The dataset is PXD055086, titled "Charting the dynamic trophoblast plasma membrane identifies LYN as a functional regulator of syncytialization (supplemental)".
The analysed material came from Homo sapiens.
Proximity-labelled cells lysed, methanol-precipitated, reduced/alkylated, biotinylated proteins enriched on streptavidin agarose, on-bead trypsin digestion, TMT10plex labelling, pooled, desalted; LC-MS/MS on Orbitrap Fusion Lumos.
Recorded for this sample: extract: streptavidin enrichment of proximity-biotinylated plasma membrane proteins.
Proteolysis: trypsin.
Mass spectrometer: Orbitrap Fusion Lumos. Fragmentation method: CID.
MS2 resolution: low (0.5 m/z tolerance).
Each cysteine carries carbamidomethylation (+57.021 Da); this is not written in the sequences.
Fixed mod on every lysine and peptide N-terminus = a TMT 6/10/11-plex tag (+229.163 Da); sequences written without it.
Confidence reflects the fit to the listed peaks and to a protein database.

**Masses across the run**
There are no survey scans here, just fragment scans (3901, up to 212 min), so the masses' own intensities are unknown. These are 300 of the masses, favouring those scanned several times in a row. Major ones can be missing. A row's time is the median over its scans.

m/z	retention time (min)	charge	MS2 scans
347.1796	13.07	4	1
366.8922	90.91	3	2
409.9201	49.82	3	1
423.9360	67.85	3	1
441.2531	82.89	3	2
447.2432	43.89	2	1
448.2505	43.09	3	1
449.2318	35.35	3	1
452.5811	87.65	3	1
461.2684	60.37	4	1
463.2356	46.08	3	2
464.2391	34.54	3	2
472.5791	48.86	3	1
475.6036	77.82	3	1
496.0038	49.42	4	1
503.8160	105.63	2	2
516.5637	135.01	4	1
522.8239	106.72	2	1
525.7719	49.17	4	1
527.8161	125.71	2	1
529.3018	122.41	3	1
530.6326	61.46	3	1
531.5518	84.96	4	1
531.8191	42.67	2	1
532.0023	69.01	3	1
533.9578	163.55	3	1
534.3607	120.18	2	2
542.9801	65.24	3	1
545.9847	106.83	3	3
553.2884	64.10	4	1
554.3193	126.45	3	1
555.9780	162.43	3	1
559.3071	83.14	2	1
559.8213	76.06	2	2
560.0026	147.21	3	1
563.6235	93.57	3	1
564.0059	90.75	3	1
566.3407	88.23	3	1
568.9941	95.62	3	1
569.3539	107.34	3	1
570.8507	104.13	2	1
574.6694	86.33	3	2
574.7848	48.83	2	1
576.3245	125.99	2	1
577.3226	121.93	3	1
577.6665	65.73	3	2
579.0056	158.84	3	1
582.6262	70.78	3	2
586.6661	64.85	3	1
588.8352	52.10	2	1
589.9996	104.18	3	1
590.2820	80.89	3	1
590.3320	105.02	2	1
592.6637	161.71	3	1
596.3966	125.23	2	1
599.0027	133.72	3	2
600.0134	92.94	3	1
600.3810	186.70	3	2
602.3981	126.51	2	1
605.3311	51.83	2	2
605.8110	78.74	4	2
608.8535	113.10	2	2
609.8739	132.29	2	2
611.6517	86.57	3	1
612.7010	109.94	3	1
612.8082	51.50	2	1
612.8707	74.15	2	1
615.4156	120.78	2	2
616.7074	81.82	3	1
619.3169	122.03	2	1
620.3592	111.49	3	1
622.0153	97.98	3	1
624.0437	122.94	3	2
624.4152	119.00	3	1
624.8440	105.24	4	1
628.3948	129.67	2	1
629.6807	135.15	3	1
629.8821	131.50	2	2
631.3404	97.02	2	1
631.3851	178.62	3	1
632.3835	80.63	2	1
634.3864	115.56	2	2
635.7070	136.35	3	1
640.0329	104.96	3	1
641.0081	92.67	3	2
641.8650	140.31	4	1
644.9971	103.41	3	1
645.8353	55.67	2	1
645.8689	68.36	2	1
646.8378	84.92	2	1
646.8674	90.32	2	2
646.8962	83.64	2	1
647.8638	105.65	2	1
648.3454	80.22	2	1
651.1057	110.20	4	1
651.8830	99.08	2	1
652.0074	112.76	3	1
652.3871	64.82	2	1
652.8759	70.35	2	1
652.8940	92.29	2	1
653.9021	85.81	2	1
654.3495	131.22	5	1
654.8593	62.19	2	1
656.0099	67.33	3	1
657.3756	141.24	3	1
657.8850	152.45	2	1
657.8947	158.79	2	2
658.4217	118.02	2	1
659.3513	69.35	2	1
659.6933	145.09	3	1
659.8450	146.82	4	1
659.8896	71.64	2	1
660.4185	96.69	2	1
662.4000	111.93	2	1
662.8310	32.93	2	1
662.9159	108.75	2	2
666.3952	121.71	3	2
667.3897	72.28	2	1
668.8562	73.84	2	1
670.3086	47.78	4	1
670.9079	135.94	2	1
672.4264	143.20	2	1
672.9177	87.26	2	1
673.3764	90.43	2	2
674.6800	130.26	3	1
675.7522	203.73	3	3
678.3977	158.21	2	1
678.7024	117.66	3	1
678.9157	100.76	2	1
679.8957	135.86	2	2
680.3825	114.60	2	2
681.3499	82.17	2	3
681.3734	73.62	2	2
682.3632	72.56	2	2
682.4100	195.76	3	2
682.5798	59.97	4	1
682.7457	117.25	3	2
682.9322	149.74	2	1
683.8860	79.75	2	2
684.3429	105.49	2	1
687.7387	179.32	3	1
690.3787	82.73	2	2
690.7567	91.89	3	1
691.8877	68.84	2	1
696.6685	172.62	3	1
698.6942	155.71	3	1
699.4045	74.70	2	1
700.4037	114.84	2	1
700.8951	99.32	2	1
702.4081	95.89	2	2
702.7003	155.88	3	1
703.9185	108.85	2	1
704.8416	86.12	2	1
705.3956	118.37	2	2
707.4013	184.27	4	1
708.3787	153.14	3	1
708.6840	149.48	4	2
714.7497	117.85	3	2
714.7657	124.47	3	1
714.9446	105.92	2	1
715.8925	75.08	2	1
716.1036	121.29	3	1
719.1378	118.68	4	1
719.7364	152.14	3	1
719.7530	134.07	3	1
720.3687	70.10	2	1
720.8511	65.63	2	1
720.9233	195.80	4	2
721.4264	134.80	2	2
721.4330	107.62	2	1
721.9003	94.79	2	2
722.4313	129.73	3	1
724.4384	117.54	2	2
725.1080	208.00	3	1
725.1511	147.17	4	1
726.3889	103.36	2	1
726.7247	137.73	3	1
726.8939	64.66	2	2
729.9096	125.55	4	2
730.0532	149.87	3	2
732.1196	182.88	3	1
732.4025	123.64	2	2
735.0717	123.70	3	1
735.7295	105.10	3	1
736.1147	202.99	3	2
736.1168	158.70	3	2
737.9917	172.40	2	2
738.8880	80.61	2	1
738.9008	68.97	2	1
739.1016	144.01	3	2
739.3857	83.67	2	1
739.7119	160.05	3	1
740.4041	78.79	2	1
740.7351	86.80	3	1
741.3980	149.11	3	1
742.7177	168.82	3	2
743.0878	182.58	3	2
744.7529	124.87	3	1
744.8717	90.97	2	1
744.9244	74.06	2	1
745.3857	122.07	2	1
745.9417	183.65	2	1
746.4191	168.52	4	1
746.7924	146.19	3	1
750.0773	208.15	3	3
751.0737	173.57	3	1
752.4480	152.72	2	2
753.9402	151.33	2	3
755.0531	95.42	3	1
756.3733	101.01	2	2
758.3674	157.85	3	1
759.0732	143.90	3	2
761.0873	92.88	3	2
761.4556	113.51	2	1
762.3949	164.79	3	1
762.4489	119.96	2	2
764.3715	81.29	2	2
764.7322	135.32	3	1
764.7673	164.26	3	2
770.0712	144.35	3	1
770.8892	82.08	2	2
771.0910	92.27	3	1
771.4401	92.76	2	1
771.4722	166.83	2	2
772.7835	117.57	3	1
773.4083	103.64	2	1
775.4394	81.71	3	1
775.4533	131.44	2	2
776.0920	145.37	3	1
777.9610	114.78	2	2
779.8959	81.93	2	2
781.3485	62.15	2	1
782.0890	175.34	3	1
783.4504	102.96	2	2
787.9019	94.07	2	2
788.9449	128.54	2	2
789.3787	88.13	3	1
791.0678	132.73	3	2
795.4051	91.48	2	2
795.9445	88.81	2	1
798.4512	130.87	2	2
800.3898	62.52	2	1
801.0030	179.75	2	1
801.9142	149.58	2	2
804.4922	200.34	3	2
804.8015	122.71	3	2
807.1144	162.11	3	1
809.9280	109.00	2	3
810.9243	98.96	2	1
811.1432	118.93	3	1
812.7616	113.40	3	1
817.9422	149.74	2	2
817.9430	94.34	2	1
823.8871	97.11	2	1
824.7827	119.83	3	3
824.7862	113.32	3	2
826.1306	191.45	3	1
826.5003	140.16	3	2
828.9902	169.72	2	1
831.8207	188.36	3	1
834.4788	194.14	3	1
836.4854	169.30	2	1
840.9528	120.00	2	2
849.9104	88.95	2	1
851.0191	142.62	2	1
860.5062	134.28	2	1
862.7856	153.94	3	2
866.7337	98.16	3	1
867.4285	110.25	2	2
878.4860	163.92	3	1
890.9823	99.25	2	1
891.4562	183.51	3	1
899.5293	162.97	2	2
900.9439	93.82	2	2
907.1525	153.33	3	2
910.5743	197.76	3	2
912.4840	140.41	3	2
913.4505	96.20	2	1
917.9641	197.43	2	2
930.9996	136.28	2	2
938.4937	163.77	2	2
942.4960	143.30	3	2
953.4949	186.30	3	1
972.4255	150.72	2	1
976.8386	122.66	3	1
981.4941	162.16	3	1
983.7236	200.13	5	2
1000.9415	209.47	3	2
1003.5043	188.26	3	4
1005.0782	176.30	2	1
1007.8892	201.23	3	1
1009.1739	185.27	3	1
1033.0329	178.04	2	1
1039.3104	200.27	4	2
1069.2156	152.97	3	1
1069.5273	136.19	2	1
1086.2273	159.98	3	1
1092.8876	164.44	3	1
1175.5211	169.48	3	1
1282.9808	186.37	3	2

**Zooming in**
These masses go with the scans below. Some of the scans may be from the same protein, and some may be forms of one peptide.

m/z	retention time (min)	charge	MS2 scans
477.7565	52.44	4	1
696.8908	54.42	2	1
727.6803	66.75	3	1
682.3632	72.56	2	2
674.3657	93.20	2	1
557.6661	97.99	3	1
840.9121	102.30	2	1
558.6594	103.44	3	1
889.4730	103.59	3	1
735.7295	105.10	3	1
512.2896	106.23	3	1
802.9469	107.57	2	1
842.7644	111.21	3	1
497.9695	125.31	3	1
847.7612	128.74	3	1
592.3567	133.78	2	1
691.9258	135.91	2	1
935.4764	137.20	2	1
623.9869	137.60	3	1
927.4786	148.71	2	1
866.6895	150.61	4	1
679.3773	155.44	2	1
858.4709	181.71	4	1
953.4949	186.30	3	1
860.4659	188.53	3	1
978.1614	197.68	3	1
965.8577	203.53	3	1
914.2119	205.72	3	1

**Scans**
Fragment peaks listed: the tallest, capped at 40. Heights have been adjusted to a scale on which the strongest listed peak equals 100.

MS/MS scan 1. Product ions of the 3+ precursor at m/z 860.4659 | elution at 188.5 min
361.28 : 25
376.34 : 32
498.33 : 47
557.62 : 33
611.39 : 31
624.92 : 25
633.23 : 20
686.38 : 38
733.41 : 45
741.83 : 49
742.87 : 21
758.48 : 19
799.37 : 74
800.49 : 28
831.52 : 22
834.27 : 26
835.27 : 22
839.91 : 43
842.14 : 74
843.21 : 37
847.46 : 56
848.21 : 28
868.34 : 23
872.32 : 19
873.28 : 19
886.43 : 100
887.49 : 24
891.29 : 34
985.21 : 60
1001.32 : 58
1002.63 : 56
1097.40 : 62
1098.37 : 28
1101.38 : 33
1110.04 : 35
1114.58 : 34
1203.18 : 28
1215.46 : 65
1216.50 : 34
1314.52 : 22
Identified fragments:
- y2, 361.28
- y3, 498.33
- y4, 611.39
- y5, 758.48
- y6, 872.32
- y7, 1001.32
- y8, 1114.58
- y9, 1215.46
- y10, 1314.52
- y12++, 741.83
- y14++, 847.46
- y15++, 891.29
- b4, 686.38
- b6, 886.43
- b8, 1097.40
- b10++, 633.23
- b12++, 733.41
- b16++, 985.21
- b18++, 1110.04
- b19++, 1203.18
- b6-H2O, 868.34
- b5 or y13++, 799.37
- b6 13C, 887.49
- b8 13C, 1098.37
- y9 13C, 1216.50
ID: DLVEISPNPAVTLENFLHWR, 99%
Source protein: Disintegrin and metalloproteinase domain-containing protein 15 (ADAM15, Q13444)

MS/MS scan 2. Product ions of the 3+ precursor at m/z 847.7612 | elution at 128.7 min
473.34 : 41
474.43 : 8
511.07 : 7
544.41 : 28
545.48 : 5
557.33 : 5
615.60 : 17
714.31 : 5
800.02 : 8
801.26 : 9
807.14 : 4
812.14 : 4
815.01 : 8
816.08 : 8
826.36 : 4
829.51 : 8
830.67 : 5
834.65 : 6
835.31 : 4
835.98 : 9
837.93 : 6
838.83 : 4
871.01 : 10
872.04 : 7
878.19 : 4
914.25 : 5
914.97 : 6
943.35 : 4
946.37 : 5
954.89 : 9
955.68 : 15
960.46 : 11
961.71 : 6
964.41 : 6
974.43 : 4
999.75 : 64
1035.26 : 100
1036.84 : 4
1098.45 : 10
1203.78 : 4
Identified fragments:
- y5, 473.34
- y6, 544.41
- y7, 615.60
- y8, 714.31
- y9, 801.26
- b3, 557.33
- b8++, 511.07
- b13++, 800.02
- b15++, 871.01
- b18++, 999.75
- b19++, 1035.26
- y5 13C, 474.43
- y6 13C, 545.48
ID: DPDIHAAAFGTCLAASVAAPGSGR, 90%
Source protein: Plexin-B2 (PLXNB2, O15031)

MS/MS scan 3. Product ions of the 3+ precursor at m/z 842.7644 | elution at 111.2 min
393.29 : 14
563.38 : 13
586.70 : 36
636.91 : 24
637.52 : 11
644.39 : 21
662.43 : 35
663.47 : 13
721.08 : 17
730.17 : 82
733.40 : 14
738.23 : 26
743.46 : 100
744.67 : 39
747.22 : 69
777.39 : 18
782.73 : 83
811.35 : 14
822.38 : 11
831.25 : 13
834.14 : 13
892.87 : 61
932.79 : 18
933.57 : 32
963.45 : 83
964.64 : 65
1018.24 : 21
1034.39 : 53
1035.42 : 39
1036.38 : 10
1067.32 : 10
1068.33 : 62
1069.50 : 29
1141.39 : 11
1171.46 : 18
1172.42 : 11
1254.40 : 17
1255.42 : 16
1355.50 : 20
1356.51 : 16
Identified fragments:
- y3, 393.29
- y5, 563.38
- y6, 662.43
- y7, 777.39
- y9, 963.45
- y10, 1034.39
- y11, 1171.46
- y11++, 586.70
- y12++, 636.91
- y14++, 730.17
- y17++, 892.87
- b5, 743.46
- b8, 1068.33
- b11, 1355.50
- b12++, 747.22
- b13++, 782.73
- b14++, 811.35
- b18++, 1018.24
- b19++, 1067.32
- b20++, 1141.39
- b6-H2O, 822.38
- b4 or y6-H2O, 644.39
- b16++ or y18-H2O++, 932.79
- y6 13C, 663.47
- y9 13C, 964.64
- y10 13C, 1035.42
- b8 13C, 1069.50
- y11 13C, 1172.42
- b11 13C, 1356.51
ID: QQSAVPLDGETHAGEDVAVFAR, 99%
Source protein: Alkaline phosphatase, germ cell type (ALPG, P10696)

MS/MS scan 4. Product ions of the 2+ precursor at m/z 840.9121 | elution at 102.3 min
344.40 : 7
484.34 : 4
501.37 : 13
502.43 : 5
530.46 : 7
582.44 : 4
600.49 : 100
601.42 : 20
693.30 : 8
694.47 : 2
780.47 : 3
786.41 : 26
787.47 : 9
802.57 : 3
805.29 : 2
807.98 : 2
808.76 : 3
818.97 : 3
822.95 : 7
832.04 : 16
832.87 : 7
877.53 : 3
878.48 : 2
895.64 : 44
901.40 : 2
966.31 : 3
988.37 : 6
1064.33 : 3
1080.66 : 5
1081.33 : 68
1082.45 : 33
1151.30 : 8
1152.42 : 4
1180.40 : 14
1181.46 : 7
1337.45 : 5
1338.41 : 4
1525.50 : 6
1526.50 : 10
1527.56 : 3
Identified fragments:
- y5, 501.37
- y6, 600.49
- y8, 786.41
- y9, 901.40
- y10, 988.37
- y12, 1337.45
- b1, 344.40
- b2, 530.46
- b3, 693.30
- b4, 780.47
- b5, 895.64
- b6, 966.31
- b7, 1081.33
- b8, 1180.40
- y5-NH3, 484.34
- y6-H2O, 582.44
- b5-H2O, 877.53
- b7-NH3, 1064.33
- p-H2O++, 832.04
- y6 13C, 601.42
- b3 13C, 694.47
- y8 13C, 787.47
- b7 13C, 1082.45
- b8 13C, 1181.46
- y12 13C, 1338.41
ID: NWYSDADVPASAR, 99%
Source protein: Alkaline phosphatase, germ cell type (ALPG, P10696) (or a close relative)

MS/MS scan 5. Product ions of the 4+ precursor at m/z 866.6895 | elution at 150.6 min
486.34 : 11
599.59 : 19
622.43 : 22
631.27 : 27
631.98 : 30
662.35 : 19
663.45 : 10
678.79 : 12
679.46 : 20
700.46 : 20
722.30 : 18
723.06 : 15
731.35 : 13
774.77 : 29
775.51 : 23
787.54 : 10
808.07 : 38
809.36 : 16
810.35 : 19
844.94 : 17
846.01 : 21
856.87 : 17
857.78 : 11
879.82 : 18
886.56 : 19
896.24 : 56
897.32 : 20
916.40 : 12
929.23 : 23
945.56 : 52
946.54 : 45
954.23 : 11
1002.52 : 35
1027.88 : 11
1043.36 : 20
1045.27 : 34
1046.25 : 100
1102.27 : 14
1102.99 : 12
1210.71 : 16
Identified fragments:
- y6, 662.35
- y7, 809.36
- y9, 1043.36
- y17++, 945.56
- y20++, 1102.27
- b3, 486.34
- b5, 700.46
- b6, 787.54
- b7, 916.40
- b20+++, 774.77
- b21+++, 808.07
- b22+++, 856.87
- y8 or y16++, 896.24
- y19++ or b8, 1045.27
- y6 13C, 663.45
ID: AGQLTSEEDTLSLVTADHSHVFSFGGYPLR, 99%
Source protein: Alkaline phosphatase, germ cell type (ALPG, P10696) (or a close relative)

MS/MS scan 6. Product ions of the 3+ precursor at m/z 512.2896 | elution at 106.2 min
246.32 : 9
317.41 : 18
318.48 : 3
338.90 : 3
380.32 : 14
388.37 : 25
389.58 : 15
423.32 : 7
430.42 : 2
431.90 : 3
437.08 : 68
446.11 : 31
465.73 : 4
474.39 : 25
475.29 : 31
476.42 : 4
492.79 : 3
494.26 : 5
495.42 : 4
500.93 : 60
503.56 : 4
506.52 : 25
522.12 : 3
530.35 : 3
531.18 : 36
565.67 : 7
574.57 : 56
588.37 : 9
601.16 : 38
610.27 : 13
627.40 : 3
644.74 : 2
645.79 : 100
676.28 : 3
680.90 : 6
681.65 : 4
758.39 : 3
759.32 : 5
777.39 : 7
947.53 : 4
Identified fragments:
- y2, 246.32
- y3, 317.41
- y4, 388.37
- y5, 475.29
- y6, 588.37
- y8, 758.39
- y9++, 430.42
- b5, 777.39
- b6++, 446.11
- b7, 947.53
- b7++, 474.39
- b8++, 531.18
- b9++, 574.57
- b10++, 610.27
- b11++, 645.79
- b3-H2O, 530.35
- b6-H2O++, 437.08
- b8-H2O++, 522.12
- b10-H2O++, 601.16
- p-H2O+++, 506.52
- y5 13C, 476.42
ID: GNFQTIGLSAAAR, 99%
Source protein: Alkaline phosphatase, germ cell type (ALPG, P10696) (or a close relative)

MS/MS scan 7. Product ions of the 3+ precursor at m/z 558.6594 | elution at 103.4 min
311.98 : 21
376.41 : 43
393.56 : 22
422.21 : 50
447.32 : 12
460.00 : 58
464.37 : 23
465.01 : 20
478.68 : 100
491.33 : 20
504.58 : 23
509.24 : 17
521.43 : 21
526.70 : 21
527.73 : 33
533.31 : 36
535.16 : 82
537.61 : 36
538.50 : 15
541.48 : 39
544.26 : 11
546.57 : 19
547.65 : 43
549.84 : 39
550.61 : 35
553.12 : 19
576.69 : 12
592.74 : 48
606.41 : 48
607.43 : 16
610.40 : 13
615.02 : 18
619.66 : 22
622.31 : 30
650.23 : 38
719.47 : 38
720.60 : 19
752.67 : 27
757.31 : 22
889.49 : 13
Identified fragments:
- y1, 376.41
- y2, 491.33
- y3, 606.41
- y4, 719.47
- y6, 889.49
- b4, 622.31
- b4++, 311.98
- b5++, 393.56
- b6++, 422.21
- b7++, 478.68
- b8++, 535.16
- b9++, 592.74
- b10++, 650.23
- y3 13C, 607.43
- y4 13C, 720.60
ID: AAIHYGILDDK, 99%
Source protein: Cysteine-rich secretory protein LCCL domain-containing 2 (CRISPLD2, Q9H0B8)

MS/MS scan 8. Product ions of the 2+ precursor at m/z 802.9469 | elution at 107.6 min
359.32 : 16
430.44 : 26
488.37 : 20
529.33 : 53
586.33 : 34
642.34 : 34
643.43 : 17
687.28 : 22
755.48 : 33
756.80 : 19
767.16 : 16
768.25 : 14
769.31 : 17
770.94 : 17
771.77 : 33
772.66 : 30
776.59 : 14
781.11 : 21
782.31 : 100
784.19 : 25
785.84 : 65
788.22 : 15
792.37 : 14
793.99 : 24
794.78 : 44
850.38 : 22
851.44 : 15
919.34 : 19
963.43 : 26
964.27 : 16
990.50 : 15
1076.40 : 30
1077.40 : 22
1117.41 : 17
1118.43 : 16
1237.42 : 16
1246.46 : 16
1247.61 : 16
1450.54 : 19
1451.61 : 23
Identified fragments:
- y4, 488.37
- y6, 687.28
- y7, 850.38
- y8, 963.43
- y9, 1076.40
- b1, 359.32
- b3, 529.33
- b4, 642.34
- b5, 755.48
- p-H2O++, 793.99
- p-NH3++, 794.78
- b4 13C, 643.43
- y7 13C, 851.44
- y8 13C, 964.27
- y9 13C, 1077.40
ID: EAVILYAQPSER, 99%
Source protein: Complement C1q tumor necrosis factor-related protein 6 (C1QTNF6, Q9BXI9)

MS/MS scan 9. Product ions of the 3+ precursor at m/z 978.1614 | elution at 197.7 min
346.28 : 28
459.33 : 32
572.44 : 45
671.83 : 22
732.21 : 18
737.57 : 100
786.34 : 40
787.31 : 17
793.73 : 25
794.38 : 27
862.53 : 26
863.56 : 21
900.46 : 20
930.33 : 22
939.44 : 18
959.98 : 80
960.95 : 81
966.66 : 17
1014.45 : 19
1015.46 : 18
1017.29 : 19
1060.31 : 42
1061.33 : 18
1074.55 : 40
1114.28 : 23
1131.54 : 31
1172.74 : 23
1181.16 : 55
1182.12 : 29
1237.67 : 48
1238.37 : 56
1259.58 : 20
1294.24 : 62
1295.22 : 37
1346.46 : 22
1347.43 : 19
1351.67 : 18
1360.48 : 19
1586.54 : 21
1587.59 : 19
Identified fragments:
- y4, 346.28
- y5, 459.33
- y6, 572.44
- y8, 786.34
- y10, 1014.45
- y12, 1259.58
- y13, 1346.46
- b7, 1060.31
- b10, 1360.48
- b11++, 737.57
- b12++, 794.38
- b15++, 959.98
- b16++, 1017.29
- b19++, 1181.16
- b20++, 1237.67
- b21++, 1294.24
- b23++, 1351.67
- b6-NH3, 930.33
- b8 or b18++, 1131.54
- y8 13C, 787.31
- b7 13C, 1061.33
- y13 13C, 1347.43
ID: QEGCQDIATQLISNMDIDVILGGGR, 90%
Source protein: Alkaline phosphatase, germ cell type (ALPG, P10696) (or a close relative)

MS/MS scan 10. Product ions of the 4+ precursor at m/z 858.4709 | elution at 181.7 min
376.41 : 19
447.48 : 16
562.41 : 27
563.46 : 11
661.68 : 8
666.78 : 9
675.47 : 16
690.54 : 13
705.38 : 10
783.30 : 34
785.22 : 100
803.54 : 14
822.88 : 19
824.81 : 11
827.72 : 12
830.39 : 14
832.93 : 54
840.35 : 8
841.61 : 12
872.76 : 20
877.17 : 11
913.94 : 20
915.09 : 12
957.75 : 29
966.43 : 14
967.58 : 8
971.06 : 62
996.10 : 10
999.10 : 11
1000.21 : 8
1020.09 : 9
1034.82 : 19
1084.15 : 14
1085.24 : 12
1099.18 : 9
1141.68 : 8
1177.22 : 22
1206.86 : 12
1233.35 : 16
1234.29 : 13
Identified fragments:
- y1, 376.41
- y2, 447.48
- y3, 562.41
- y4, 675.47
- y5, 803.54
- b10++, 661.68
- b13++, 783.30
- b14++, 832.93
- b15++, 913.94
- b17++, 999.10
- b18++, 1034.82
- b19++, 1084.15
- b22++, 1233.35
- y3 13C, 563.46
ID: ELNHLAVDEASGVVYLGAVNALYQLDAK, 90%
Source protein: Plexin-B2 (PLXNB2, O15031)

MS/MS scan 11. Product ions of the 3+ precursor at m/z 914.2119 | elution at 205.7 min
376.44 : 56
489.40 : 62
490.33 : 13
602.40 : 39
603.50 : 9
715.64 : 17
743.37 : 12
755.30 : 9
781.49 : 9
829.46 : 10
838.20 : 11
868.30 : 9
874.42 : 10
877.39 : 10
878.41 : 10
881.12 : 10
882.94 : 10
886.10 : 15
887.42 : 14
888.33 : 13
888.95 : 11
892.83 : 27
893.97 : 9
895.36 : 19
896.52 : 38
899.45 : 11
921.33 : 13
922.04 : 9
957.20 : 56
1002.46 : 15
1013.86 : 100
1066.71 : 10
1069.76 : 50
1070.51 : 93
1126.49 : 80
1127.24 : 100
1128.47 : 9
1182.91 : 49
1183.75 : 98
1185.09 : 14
Identified fragments:
- y1, 376.44
- y2, 489.40
- y3, 602.40
- y4, 715.64
- y6, 899.45
- y21++, 1185.09
- b8, 1002.46
- b16++, 886.10
- b18++, 957.20
- b19++, 1013.86
- b20++, 1070.51
- b21++, 1126.49
- y2 13C, 490.33
- y3 13C, 603.50
ID: AASQSTQVPTITEGVAAALLLLK, 90%
Source protein: Stalled ribosome sensor GCN1 (GCN1, Q92616)

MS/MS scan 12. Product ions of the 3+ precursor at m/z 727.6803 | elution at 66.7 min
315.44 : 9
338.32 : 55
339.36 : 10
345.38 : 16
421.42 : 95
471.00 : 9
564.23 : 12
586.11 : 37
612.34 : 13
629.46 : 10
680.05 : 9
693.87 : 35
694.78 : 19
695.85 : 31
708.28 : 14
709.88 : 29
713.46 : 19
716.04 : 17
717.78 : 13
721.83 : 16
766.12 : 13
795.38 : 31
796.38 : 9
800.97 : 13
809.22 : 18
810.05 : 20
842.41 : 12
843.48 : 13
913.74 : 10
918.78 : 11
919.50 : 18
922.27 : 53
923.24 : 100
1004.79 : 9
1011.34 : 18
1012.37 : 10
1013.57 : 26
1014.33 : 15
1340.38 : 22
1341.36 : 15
Identified fragments:
- y2, 338.32
- y4, 564.23
- y6, 708.28
- y7, 795.38
- y9, 1011.34
- y12, 1340.38
- y17++, 918.78
- b1, 345.38
- b4++, 315.44
- b6++, 421.42
- b7++, 471.00
- b9++, 586.11
- b11++, 693.87
- b13++, 766.12
- b14++, 809.22
- b16++, 922.27
- a8, 1013.57
- b4-NH3 or y11-H2O++, 612.34
- b10++ or b4, 629.46
- p-H2O+++, 721.83
- y7 13C, 796.38
- y9 13C, 1012.37
- y12 13C, 1341.36
ID: DGARPDVTESESGSPEYR, 99%
Source protein: Alkaline phosphatase, germ cell type (ALPG, P10696) (or a close relative)

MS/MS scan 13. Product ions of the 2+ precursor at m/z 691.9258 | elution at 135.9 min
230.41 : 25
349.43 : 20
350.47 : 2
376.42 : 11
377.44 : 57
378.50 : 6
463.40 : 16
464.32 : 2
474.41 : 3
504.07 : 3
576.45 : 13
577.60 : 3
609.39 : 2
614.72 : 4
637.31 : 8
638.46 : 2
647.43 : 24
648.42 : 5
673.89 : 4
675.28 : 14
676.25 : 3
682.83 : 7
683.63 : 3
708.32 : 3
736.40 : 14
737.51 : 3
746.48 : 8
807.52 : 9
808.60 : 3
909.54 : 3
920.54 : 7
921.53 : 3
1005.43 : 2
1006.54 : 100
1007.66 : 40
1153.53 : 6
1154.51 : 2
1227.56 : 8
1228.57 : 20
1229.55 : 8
Identified fragments:
- y1, 376.42
- y2, 463.40
- y3, 576.45
- y4, 647.43
- y5, 746.48
- y6, 909.54
- y7, 1006.54
- y7++, 504.07
- b1, 377.44
- b2, 474.41
- b3, 637.31
- b4, 736.40
- b5, 807.52
- b6, 920.54
- a1, 349.43
- a3, 609.39
- b1 13C, 378.50
- y2 13C, 464.32
- y3 13C, 577.60
- b3 13C, 638.46
- y4 13C, 648.42
- b4 13C, 737.51
- b5 13C, 808.60
- b6 13C, 921.53
ID: FPYVALSK, 99%
Source protein: Alkaline phosphatase, germ cell type (ALPG, P10696) (or a close relative)

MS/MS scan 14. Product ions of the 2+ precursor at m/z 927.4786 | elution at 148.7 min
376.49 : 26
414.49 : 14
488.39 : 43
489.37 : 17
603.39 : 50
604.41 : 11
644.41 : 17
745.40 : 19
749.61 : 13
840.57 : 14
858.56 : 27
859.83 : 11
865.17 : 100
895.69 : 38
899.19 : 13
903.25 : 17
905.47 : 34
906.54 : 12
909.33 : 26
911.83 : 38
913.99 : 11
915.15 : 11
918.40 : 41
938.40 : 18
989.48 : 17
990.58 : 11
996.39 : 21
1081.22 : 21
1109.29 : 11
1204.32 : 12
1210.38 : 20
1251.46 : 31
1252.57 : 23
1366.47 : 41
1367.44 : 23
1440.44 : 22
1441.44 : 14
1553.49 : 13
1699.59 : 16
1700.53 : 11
Identified fragments:
- y4, 488.39
- y5, 603.39
- y7, 865.17
- y8, 996.39
- y9, 1109.29
- y10, 1210.38
- y12, 1440.44
- y13, 1553.49
- b4, 644.41
- b5, 745.40
- b6, 858.56
- b7, 989.48
- b9, 1251.46
- b10, 1366.47
- b6-H2O, 840.57
- p-H2O++, 918.40
- y4 13C, 489.37
- y5 13C, 604.41
- b7 13C, 990.58
- b9 13C, 1252.57
- b10 13C, 1367.44
- y12 13C, 1441.44
ID: ALTETIMFDDAIER, 99%
Source protein: Alkaline phosphatase, germ cell type (ALPG, P10696) (or a close relative)

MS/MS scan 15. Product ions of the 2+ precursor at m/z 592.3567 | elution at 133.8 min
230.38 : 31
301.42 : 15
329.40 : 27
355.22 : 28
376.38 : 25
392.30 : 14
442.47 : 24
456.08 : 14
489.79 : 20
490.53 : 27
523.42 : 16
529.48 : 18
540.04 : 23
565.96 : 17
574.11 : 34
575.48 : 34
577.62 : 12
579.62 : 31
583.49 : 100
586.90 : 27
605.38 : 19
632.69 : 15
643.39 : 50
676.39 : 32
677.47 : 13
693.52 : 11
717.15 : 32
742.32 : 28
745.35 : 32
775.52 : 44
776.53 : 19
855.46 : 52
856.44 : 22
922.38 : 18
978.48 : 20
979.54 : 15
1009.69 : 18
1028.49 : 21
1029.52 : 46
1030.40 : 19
Identified fragments:
- y5, 579.62
- y6, 742.32
- y7, 855.46
- b1, 329.40
- b2, 442.47
- b3, 605.38
- b4, 676.39
- b5, 775.52
- b7, 1009.69
- y3-NH3, 392.30
- a1, 301.42
- p-H2O++, 583.49
- b4 13C, 677.47
- b5 13C, 776.53
- y7 13C, 856.44
ID: VLYAVFSR, 99%
Source protein: Plexin-B2 (PLXNB2, O15031)

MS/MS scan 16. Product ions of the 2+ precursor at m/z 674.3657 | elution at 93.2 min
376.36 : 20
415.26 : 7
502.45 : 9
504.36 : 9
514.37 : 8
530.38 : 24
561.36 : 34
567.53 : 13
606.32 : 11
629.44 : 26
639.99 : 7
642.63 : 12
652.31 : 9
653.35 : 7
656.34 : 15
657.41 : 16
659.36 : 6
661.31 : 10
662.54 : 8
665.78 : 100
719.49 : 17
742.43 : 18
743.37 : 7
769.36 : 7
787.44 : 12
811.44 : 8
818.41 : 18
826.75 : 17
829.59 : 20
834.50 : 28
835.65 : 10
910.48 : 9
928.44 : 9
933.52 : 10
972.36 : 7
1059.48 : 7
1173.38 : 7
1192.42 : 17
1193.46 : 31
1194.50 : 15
Identified fragments:
- y5, 606.32
- y6, 719.49
- y7, 818.41
- b3, 530.38
- b4, 629.44
- b5, 742.43
- b6, 829.59
- b6-H2O, 811.44
- a3, 502.45
- p-H2O++, 665.78
- b5 13C, 743.37
ID: GNEVISVMNR, 99%
Source protein: Alkaline phosphatase, germ cell type (ALPG, P10696) (or a close relative)

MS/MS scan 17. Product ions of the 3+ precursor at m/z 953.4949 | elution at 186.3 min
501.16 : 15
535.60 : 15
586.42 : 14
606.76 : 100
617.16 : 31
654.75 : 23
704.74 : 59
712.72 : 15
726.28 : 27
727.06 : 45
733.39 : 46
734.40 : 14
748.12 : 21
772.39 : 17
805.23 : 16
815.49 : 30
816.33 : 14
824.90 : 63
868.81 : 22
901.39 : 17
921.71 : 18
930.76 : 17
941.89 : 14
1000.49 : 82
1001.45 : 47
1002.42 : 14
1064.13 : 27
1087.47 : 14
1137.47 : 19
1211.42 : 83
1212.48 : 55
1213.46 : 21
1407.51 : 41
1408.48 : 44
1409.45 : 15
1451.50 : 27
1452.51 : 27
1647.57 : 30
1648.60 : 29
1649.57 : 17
Identified fragments:
- y5, 733.39
- y10, 1211.42
- y12, 1407.51
- y12++, 704.74
- y13++, 748.12
- y15++, 805.23
- b5, 772.39
- b6, 901.39
- b8, 1087.47
- b12, 1451.50
- b12++, 726.28
- b14, 1647.57
- b14++, 824.90
- b20++, 1137.47
- b14-H2O++, 815.49
- y8 or b7, 1000.49
- y5 13C, 734.40
- y10 13C, 1212.48
- y12 13C, 1408.48
- b12 13C, 1452.51
- b14 13C, 1648.60
ID: GQMLLEVSYGGSPVPNPGIFFTYR, 90%
Source protein: Plexin-B2 (PLXNB2, O15031)

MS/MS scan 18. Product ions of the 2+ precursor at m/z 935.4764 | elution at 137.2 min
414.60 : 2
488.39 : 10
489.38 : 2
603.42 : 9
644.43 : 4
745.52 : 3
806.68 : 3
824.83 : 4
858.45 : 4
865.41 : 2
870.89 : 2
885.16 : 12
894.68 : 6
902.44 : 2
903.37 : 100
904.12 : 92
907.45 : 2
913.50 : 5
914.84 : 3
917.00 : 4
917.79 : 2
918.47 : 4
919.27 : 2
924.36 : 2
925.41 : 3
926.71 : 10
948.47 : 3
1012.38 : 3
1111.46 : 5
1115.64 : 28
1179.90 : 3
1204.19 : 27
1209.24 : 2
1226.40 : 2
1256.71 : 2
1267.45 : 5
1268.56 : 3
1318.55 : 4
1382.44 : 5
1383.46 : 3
Compared with scan 14, the neutral mass is about 16.00 Da heavier. The peaks in common include that scan's b4, b5, b6, y4, y5 and y7. Moved by the same mass: that scan's b9 to 1267.45, y8 to 1012.38.
Identified fragments:
- y4, 488.39
- y5, 603.42
- y7, 865.41
- y8, 1012.38
- b4, 644.43
- b5, 745.52
- b6, 858.45
- b9, 1267.45
- p-H2O++, 926.71
- y4 13C, 489.38
- b9 13C, 1268.56
ID: ALTETIM[Oxidation]FDDAIER, 90%
Source protein: Alkaline phosphatase, germ cell type (ALPG, P10696) (or a close relative)

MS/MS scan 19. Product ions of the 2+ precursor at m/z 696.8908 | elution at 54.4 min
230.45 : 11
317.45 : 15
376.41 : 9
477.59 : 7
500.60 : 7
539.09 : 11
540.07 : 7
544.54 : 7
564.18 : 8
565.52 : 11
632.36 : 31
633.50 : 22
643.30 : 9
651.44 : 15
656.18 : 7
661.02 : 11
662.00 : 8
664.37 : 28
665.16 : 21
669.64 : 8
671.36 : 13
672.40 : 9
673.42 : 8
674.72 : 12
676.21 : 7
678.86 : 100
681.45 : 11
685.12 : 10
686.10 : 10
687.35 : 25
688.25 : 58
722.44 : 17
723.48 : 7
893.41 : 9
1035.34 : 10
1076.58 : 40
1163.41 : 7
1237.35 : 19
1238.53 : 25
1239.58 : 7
Identified fragments:
- y1, 376.41
- y3, 564.18
- y4, 651.44
- y5, 722.44
- y8, 1076.58
- y8++, 539.09
- b4, 671.36
- p-H2O++, 688.25
- y5 13C, 723.48
ID: SPQEASSTK, 99%
Source protein: Protein lin-28 homolog B (LIN28B, Q6ZN17)

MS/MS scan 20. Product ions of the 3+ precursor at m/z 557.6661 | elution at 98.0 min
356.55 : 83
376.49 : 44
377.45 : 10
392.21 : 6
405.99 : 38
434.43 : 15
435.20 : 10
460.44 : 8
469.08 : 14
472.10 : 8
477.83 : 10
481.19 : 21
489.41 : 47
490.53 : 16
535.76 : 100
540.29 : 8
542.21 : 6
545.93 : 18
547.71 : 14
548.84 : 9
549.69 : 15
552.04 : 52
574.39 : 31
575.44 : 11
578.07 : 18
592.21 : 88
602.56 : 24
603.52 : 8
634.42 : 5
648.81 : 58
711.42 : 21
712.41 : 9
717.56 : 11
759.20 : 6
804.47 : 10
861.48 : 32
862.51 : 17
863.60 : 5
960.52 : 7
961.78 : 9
Identified fragments:
- y1, 376.49
- y2, 489.41
- y3, 602.56
- y4, 717.56
- y5, 804.47
- y6, 861.48
- y7, 960.52
- y7++, 481.19
- y8++, 549.69
- b4, 574.39
- b5, 711.42
- b5++, 356.55
- b6++, 405.99
- b7++, 434.43
- b8++, 477.83
- b9++, 535.76
- b10++, 592.21
- b11++, 648.81
- b8-H2O++, 469.08
- p-H2O+++, 552.04
- y1 13C, 377.45
- y2 13C, 490.53
- b4 13C, 575.44
- y3 13C, 603.52
- b5 13C, 712.41
- y6 13C, 862.51
ID: GSSLHVGSDLLK, 99%
Source protein: Plexin-B2 (PLXNB2, O15031)

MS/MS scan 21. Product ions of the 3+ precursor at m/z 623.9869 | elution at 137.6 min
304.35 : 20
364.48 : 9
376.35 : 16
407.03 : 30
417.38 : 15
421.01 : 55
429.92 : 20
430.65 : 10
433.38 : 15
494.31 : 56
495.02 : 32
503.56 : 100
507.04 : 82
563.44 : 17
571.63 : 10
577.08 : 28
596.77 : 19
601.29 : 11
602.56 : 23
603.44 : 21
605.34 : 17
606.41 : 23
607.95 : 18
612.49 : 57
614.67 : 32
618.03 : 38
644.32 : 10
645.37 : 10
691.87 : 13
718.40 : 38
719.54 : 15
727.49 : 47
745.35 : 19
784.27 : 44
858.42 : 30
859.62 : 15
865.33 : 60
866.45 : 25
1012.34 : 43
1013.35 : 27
Same neutral mass as scan 18, in a different charge state and at about the same time. Recurring here: scan 18's b4, b5, b6, y7 and y8.
Identified fragments:
- y7, 865.33
- y7++, 433.38
- y8, 1012.34
- y8++, 507.04
- y9++, 563.44
- b4, 644.32
- b5, 745.35
- b6, 858.42
- b7++, 503.56
- b8++, 577.08
- b10++, 691.87
- b11++, 727.49
- b12++, 784.27
- b7-H2O++, 494.31
- y6 or b11-H2O++, 718.40
- p-H2O+++, 618.03
- y7 13C, 866.45
- y8 13C, 1013.35
ID: ALTETIM[Oxidation]FDDAIER, 99%
Source protein: Alkaline phosphatase, germ cell type (ALPG, P10696) (or a close relative)

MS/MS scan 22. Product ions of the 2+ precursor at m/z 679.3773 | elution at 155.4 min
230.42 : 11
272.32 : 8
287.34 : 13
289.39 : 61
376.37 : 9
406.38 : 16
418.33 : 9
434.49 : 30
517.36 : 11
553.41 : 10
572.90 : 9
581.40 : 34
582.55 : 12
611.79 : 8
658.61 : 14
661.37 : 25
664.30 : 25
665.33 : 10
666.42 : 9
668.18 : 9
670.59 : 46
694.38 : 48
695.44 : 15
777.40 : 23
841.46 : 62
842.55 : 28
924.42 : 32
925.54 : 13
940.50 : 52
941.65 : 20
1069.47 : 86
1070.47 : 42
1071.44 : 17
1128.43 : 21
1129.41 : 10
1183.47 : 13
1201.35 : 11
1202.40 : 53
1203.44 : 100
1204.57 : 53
Identified fragments:
- y3, 289.39
- y4, 418.33
- y5, 517.36
- y6, 664.30
- y7, 777.40
- y8, 924.42
- b1, 287.34
- b3, 581.40
- b4, 694.38
- b5, 841.46
- b6, 940.50
- b7, 1069.47
- b9, 1183.47
- a2, 406.38
- a3, 553.41
- p-H2O++, 670.59
- b3 13C, 582.55
- y6 13C, 665.33
- b4 13C, 695.44
- b5 13C, 842.55
- y8 13C, 925.54
- b6 13C, 941.65
- b7 13C, 1070.47
ID: GFFLFVEGGR, 99%
Source protein: Alkaline phosphatase, germ cell type (ALPG, P10696) (or a close relative)

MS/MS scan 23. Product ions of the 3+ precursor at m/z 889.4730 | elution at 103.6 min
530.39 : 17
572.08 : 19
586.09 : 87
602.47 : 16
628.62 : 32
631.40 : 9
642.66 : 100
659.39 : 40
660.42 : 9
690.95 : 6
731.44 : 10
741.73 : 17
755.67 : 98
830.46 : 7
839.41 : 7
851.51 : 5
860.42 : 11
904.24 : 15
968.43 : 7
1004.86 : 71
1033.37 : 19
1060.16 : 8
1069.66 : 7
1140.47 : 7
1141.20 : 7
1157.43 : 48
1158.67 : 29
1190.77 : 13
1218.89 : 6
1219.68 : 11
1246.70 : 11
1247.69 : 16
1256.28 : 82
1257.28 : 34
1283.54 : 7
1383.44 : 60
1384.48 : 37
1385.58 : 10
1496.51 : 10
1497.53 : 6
Identified fragments:
- y5, 602.47
- y6, 731.44
- y7, 860.42
- y10, 1157.43
- y12, 1383.44
- y16++, 1004.86
- y20++, 1190.77
- b4, 530.39
- b5, 659.39
- b8++, 586.09
- b9, 1283.54
- b9++, 642.66
- b10++, 690.95
- b11++, 755.67
- b13++, 839.41
- b14++, 904.24
- b15++, 968.43
- b16++, 1033.37
- b20++, 1246.70
- y17-H2O++, 1060.16
- b13-H2O++, 830.46
- a5, 631.40
- b5 13C, 660.42
- y12 13C, 1384.48
ID: GGGEEPGKLPEPAEEESQVLR, 99%
Source protein: Protein lin-28 homolog B (LIN28B, Q6ZN17)

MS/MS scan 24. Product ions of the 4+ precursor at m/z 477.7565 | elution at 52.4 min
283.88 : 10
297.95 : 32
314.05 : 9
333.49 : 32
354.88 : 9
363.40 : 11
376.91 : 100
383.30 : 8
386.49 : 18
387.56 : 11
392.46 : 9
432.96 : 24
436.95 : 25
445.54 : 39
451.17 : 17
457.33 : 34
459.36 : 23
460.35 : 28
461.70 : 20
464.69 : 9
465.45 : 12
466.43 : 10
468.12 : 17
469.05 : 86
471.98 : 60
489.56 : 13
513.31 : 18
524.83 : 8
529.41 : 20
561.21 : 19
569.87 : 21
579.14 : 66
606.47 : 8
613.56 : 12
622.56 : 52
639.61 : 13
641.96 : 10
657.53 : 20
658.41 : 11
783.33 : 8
Identified fragments:
- y11++, 579.14
- y11+++, 386.49
- y12++, 622.56
- b2, 457.33
- b3++, 297.95
- b4++, 333.49
- b5++, 376.91
- b8++, 489.56
- b9++, 524.83
- b10++, 606.47
- b11++, 641.96
ID: VQHASPAGAYAHTVNR, 99%
Source protein: Alkaline phosphatase, germ cell type (ALPG, P10696)

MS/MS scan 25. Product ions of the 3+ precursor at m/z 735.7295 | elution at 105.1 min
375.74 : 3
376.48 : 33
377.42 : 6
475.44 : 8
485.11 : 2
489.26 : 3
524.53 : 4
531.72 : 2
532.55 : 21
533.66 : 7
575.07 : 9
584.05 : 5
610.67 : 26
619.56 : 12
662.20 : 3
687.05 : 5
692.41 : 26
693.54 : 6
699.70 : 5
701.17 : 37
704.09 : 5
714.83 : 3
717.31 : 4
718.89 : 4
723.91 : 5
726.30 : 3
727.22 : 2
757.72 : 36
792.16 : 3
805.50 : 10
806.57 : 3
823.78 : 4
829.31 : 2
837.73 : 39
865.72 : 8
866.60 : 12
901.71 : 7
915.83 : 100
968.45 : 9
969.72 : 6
Identified fragments:
- y1, 376.48
- y2, 475.44
- y3, 532.55
- y5, 805.50
- y6, 968.45
- b10++, 584.05
- b11++, 619.56
- b12++, 701.17
- b13++, 757.72
- b14++, 837.73
- b16++, 915.83
- b10-H2O++, 575.07
- b11-H2O++, 610.67
- y4 or y11++, 692.41
- y1 13C, 377.42
- y3 13C, 533.66
- y5 13C, 806.57
ID: HVPDSGATATAYLCGVK, 99%
Source protein: Alkaline phosphatase, germ cell type (ALPG, P10696) (or a close relative)

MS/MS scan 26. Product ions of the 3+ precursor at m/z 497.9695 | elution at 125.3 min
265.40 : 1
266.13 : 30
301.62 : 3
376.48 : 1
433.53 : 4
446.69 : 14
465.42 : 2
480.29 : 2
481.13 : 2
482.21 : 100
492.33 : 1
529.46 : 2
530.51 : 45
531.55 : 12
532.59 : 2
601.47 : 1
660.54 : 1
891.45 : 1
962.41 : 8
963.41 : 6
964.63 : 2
Identified fragments:
- y2, 433.53
- y3++, 266.13
- y4++, 301.62
- b7++, 446.69
- b8, 962.41
- b8++, 482.21
- y3 or b9++, 530.51
ID: GSSIFGLAPGK, 90%
Source protein: Alkaline phosphatase, germ cell type (ALPG, P10696) (or a close relative)

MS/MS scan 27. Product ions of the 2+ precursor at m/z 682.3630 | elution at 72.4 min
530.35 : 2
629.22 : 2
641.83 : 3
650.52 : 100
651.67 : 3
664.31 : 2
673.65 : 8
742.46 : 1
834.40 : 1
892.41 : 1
Relative to scan 16, this peptide measures about 15.99 Da heavier. Recurring here: that scan's b3, b4 and b5.
Identified fragments:
- b3, 530.35
- b4, 629.22
- b5, 742.46
- p-H2O++, 673.65
ID: GNEVISVM[Oxidation]NR, 90%
Source protein: Alkaline phosphatase, germ cell type (ALPG, P10696) (or a close relative)

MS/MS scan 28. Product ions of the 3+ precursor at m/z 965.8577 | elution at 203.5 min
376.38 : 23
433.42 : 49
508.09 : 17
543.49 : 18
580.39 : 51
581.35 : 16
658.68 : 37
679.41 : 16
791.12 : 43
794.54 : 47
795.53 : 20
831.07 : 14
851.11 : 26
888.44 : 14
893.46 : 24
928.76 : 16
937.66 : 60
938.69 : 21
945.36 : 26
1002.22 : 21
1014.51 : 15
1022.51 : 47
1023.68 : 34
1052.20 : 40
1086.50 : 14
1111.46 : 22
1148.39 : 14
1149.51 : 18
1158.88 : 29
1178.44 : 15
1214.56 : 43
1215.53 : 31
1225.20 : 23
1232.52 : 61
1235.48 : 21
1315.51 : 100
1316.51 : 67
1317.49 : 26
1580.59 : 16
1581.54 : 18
Identified fragments:
- y1, 376.38
- y2, 433.42
- y3, 580.39
- y4, 679.41
- y5, 794.54
- y6, 893.46
- y7, 1022.51
- y9, 1178.44
- y10, 1235.48
- y13, 1580.59
- y13++, 791.12
- b7, 1014.51
- b8++, 543.49
- b9, 1214.56
- b10, 1315.51
- b13++, 831.07
- b15++, 888.44
- b16++, 937.66
- b17++, 1002.22
- b20++, 1158.88
- b21++, 1232.52
- b16-H2O++, 928.76
- b20-H2O++, 1149.51
- y3 13C, 581.35
- y5 13C, 795.53
- y7 13C, 1023.68
- b9 13C, 1215.53
- b10 13C, 1316.51
- y13 13C, 1581.54
ID: IVCVIEAAETPFTGGVEVDVFGK, 99%
Source protein: Plexin-B2 (PLXNB2, O15031)

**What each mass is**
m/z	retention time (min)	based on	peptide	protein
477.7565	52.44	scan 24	VQHASPAGAYAHTVNR	ALPG
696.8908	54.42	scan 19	SPQEASSTK	LIN28B
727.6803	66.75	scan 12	DGARPDVTESESGSPEYR	ALPG (or a close relative)
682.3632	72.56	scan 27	GNEVISVM[Oxidation]NR	ALPG (or a close relative)
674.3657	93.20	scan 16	GNEVISVMNR	ALPG (or a close relative)
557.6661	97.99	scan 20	GSSLHVGSDLLK	PLXNB2
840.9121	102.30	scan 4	NWYSDADVPASAR	ALPG (or a close relative)
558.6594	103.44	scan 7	AAIHYGILDDK	CRISPLD2
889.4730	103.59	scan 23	GGGEEPGKLPEPAEEESQVLR	LIN28B
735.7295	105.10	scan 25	HVPDSGATATAYLCGVK	ALPG (or a close relative)
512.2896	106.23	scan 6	GNFQTIGLSAAAR	ALPG (or a close relative)
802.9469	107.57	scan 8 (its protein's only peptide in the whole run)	EAVILYAQPSER	C1QTNF6 (rests on one peptide)
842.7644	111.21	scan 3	QQSAVPLDGETHAGEDVAVFAR	ALPG
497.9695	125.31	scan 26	GSSIFGLAPGK	ALPG (or a close relative)
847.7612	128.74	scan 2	DPDIHAAAFGTCLAASVAAPGSGR	PLXNB2
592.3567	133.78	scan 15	VLYAVFSR	PLXNB2
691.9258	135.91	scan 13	FPYVALSK	ALPG (or a close relative)
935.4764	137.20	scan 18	ALTETIM[Oxidation]FDDAIER	ALPG (or a close relative)
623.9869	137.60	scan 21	ALTETIM[Oxidation]FDDAIER	ALPG (or a close relative)
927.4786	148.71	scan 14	ALTETIMFDDAIER	ALPG (or a close relative)
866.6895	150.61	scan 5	AGQLTSEEDTLSLVTADHSHVFSFGGYPLR	ALPG (or a close relative)
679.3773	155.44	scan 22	GFFLFVEGGR	ALPG (or a close relative)
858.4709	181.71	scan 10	ELNHLAVDEASGVVYLGAVNALYQLDAK	PLXNB2
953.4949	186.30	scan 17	GQMLLEVSYGGSPVPNPGIFFTYR	PLXNB2
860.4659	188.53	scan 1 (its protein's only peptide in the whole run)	DLVEISPNPAVTLENFLHWR	ADAM15 (rests on one peptide)
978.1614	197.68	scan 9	QEGCQDIATQLISNMDIDVILGGGR	ALPG (or a close relative)
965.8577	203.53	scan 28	IVCVIEAAETPFTGGVEVDVFGK	PLXNB2
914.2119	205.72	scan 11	AASQSTQVPTITEGVAAALLLLK	GCN1

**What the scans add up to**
- Scans 2, 10, 15, 17, 20 and 28: 6 peptides of Plexin-B2 (PLXNB2, O15031). These scans cover residues 33-60, 268-299, 697-708, 858-880 and 957-980 of its 1838 residues.
- Scans 3, 4, 5, 6, 9, 12, 13, 14, 16, 18, 21, 22, 24, 25, 26 and 27: 13 peptides of Alkaline phosphatase, germ cell type (ALPG, P10696). These scans cover residues 93-100, 107-136, 145-154, 170-223, 324-333, 346-400 and 422-461 of its 532 residues. 11 of the peptides could also come from a close relative.
- Scans 19 and 23: 2 peptides of Protein lin-28 homolog B (LIN28B, Q6ZN17). These scans cover residues 9-29 and 221-229 of its 250 residues.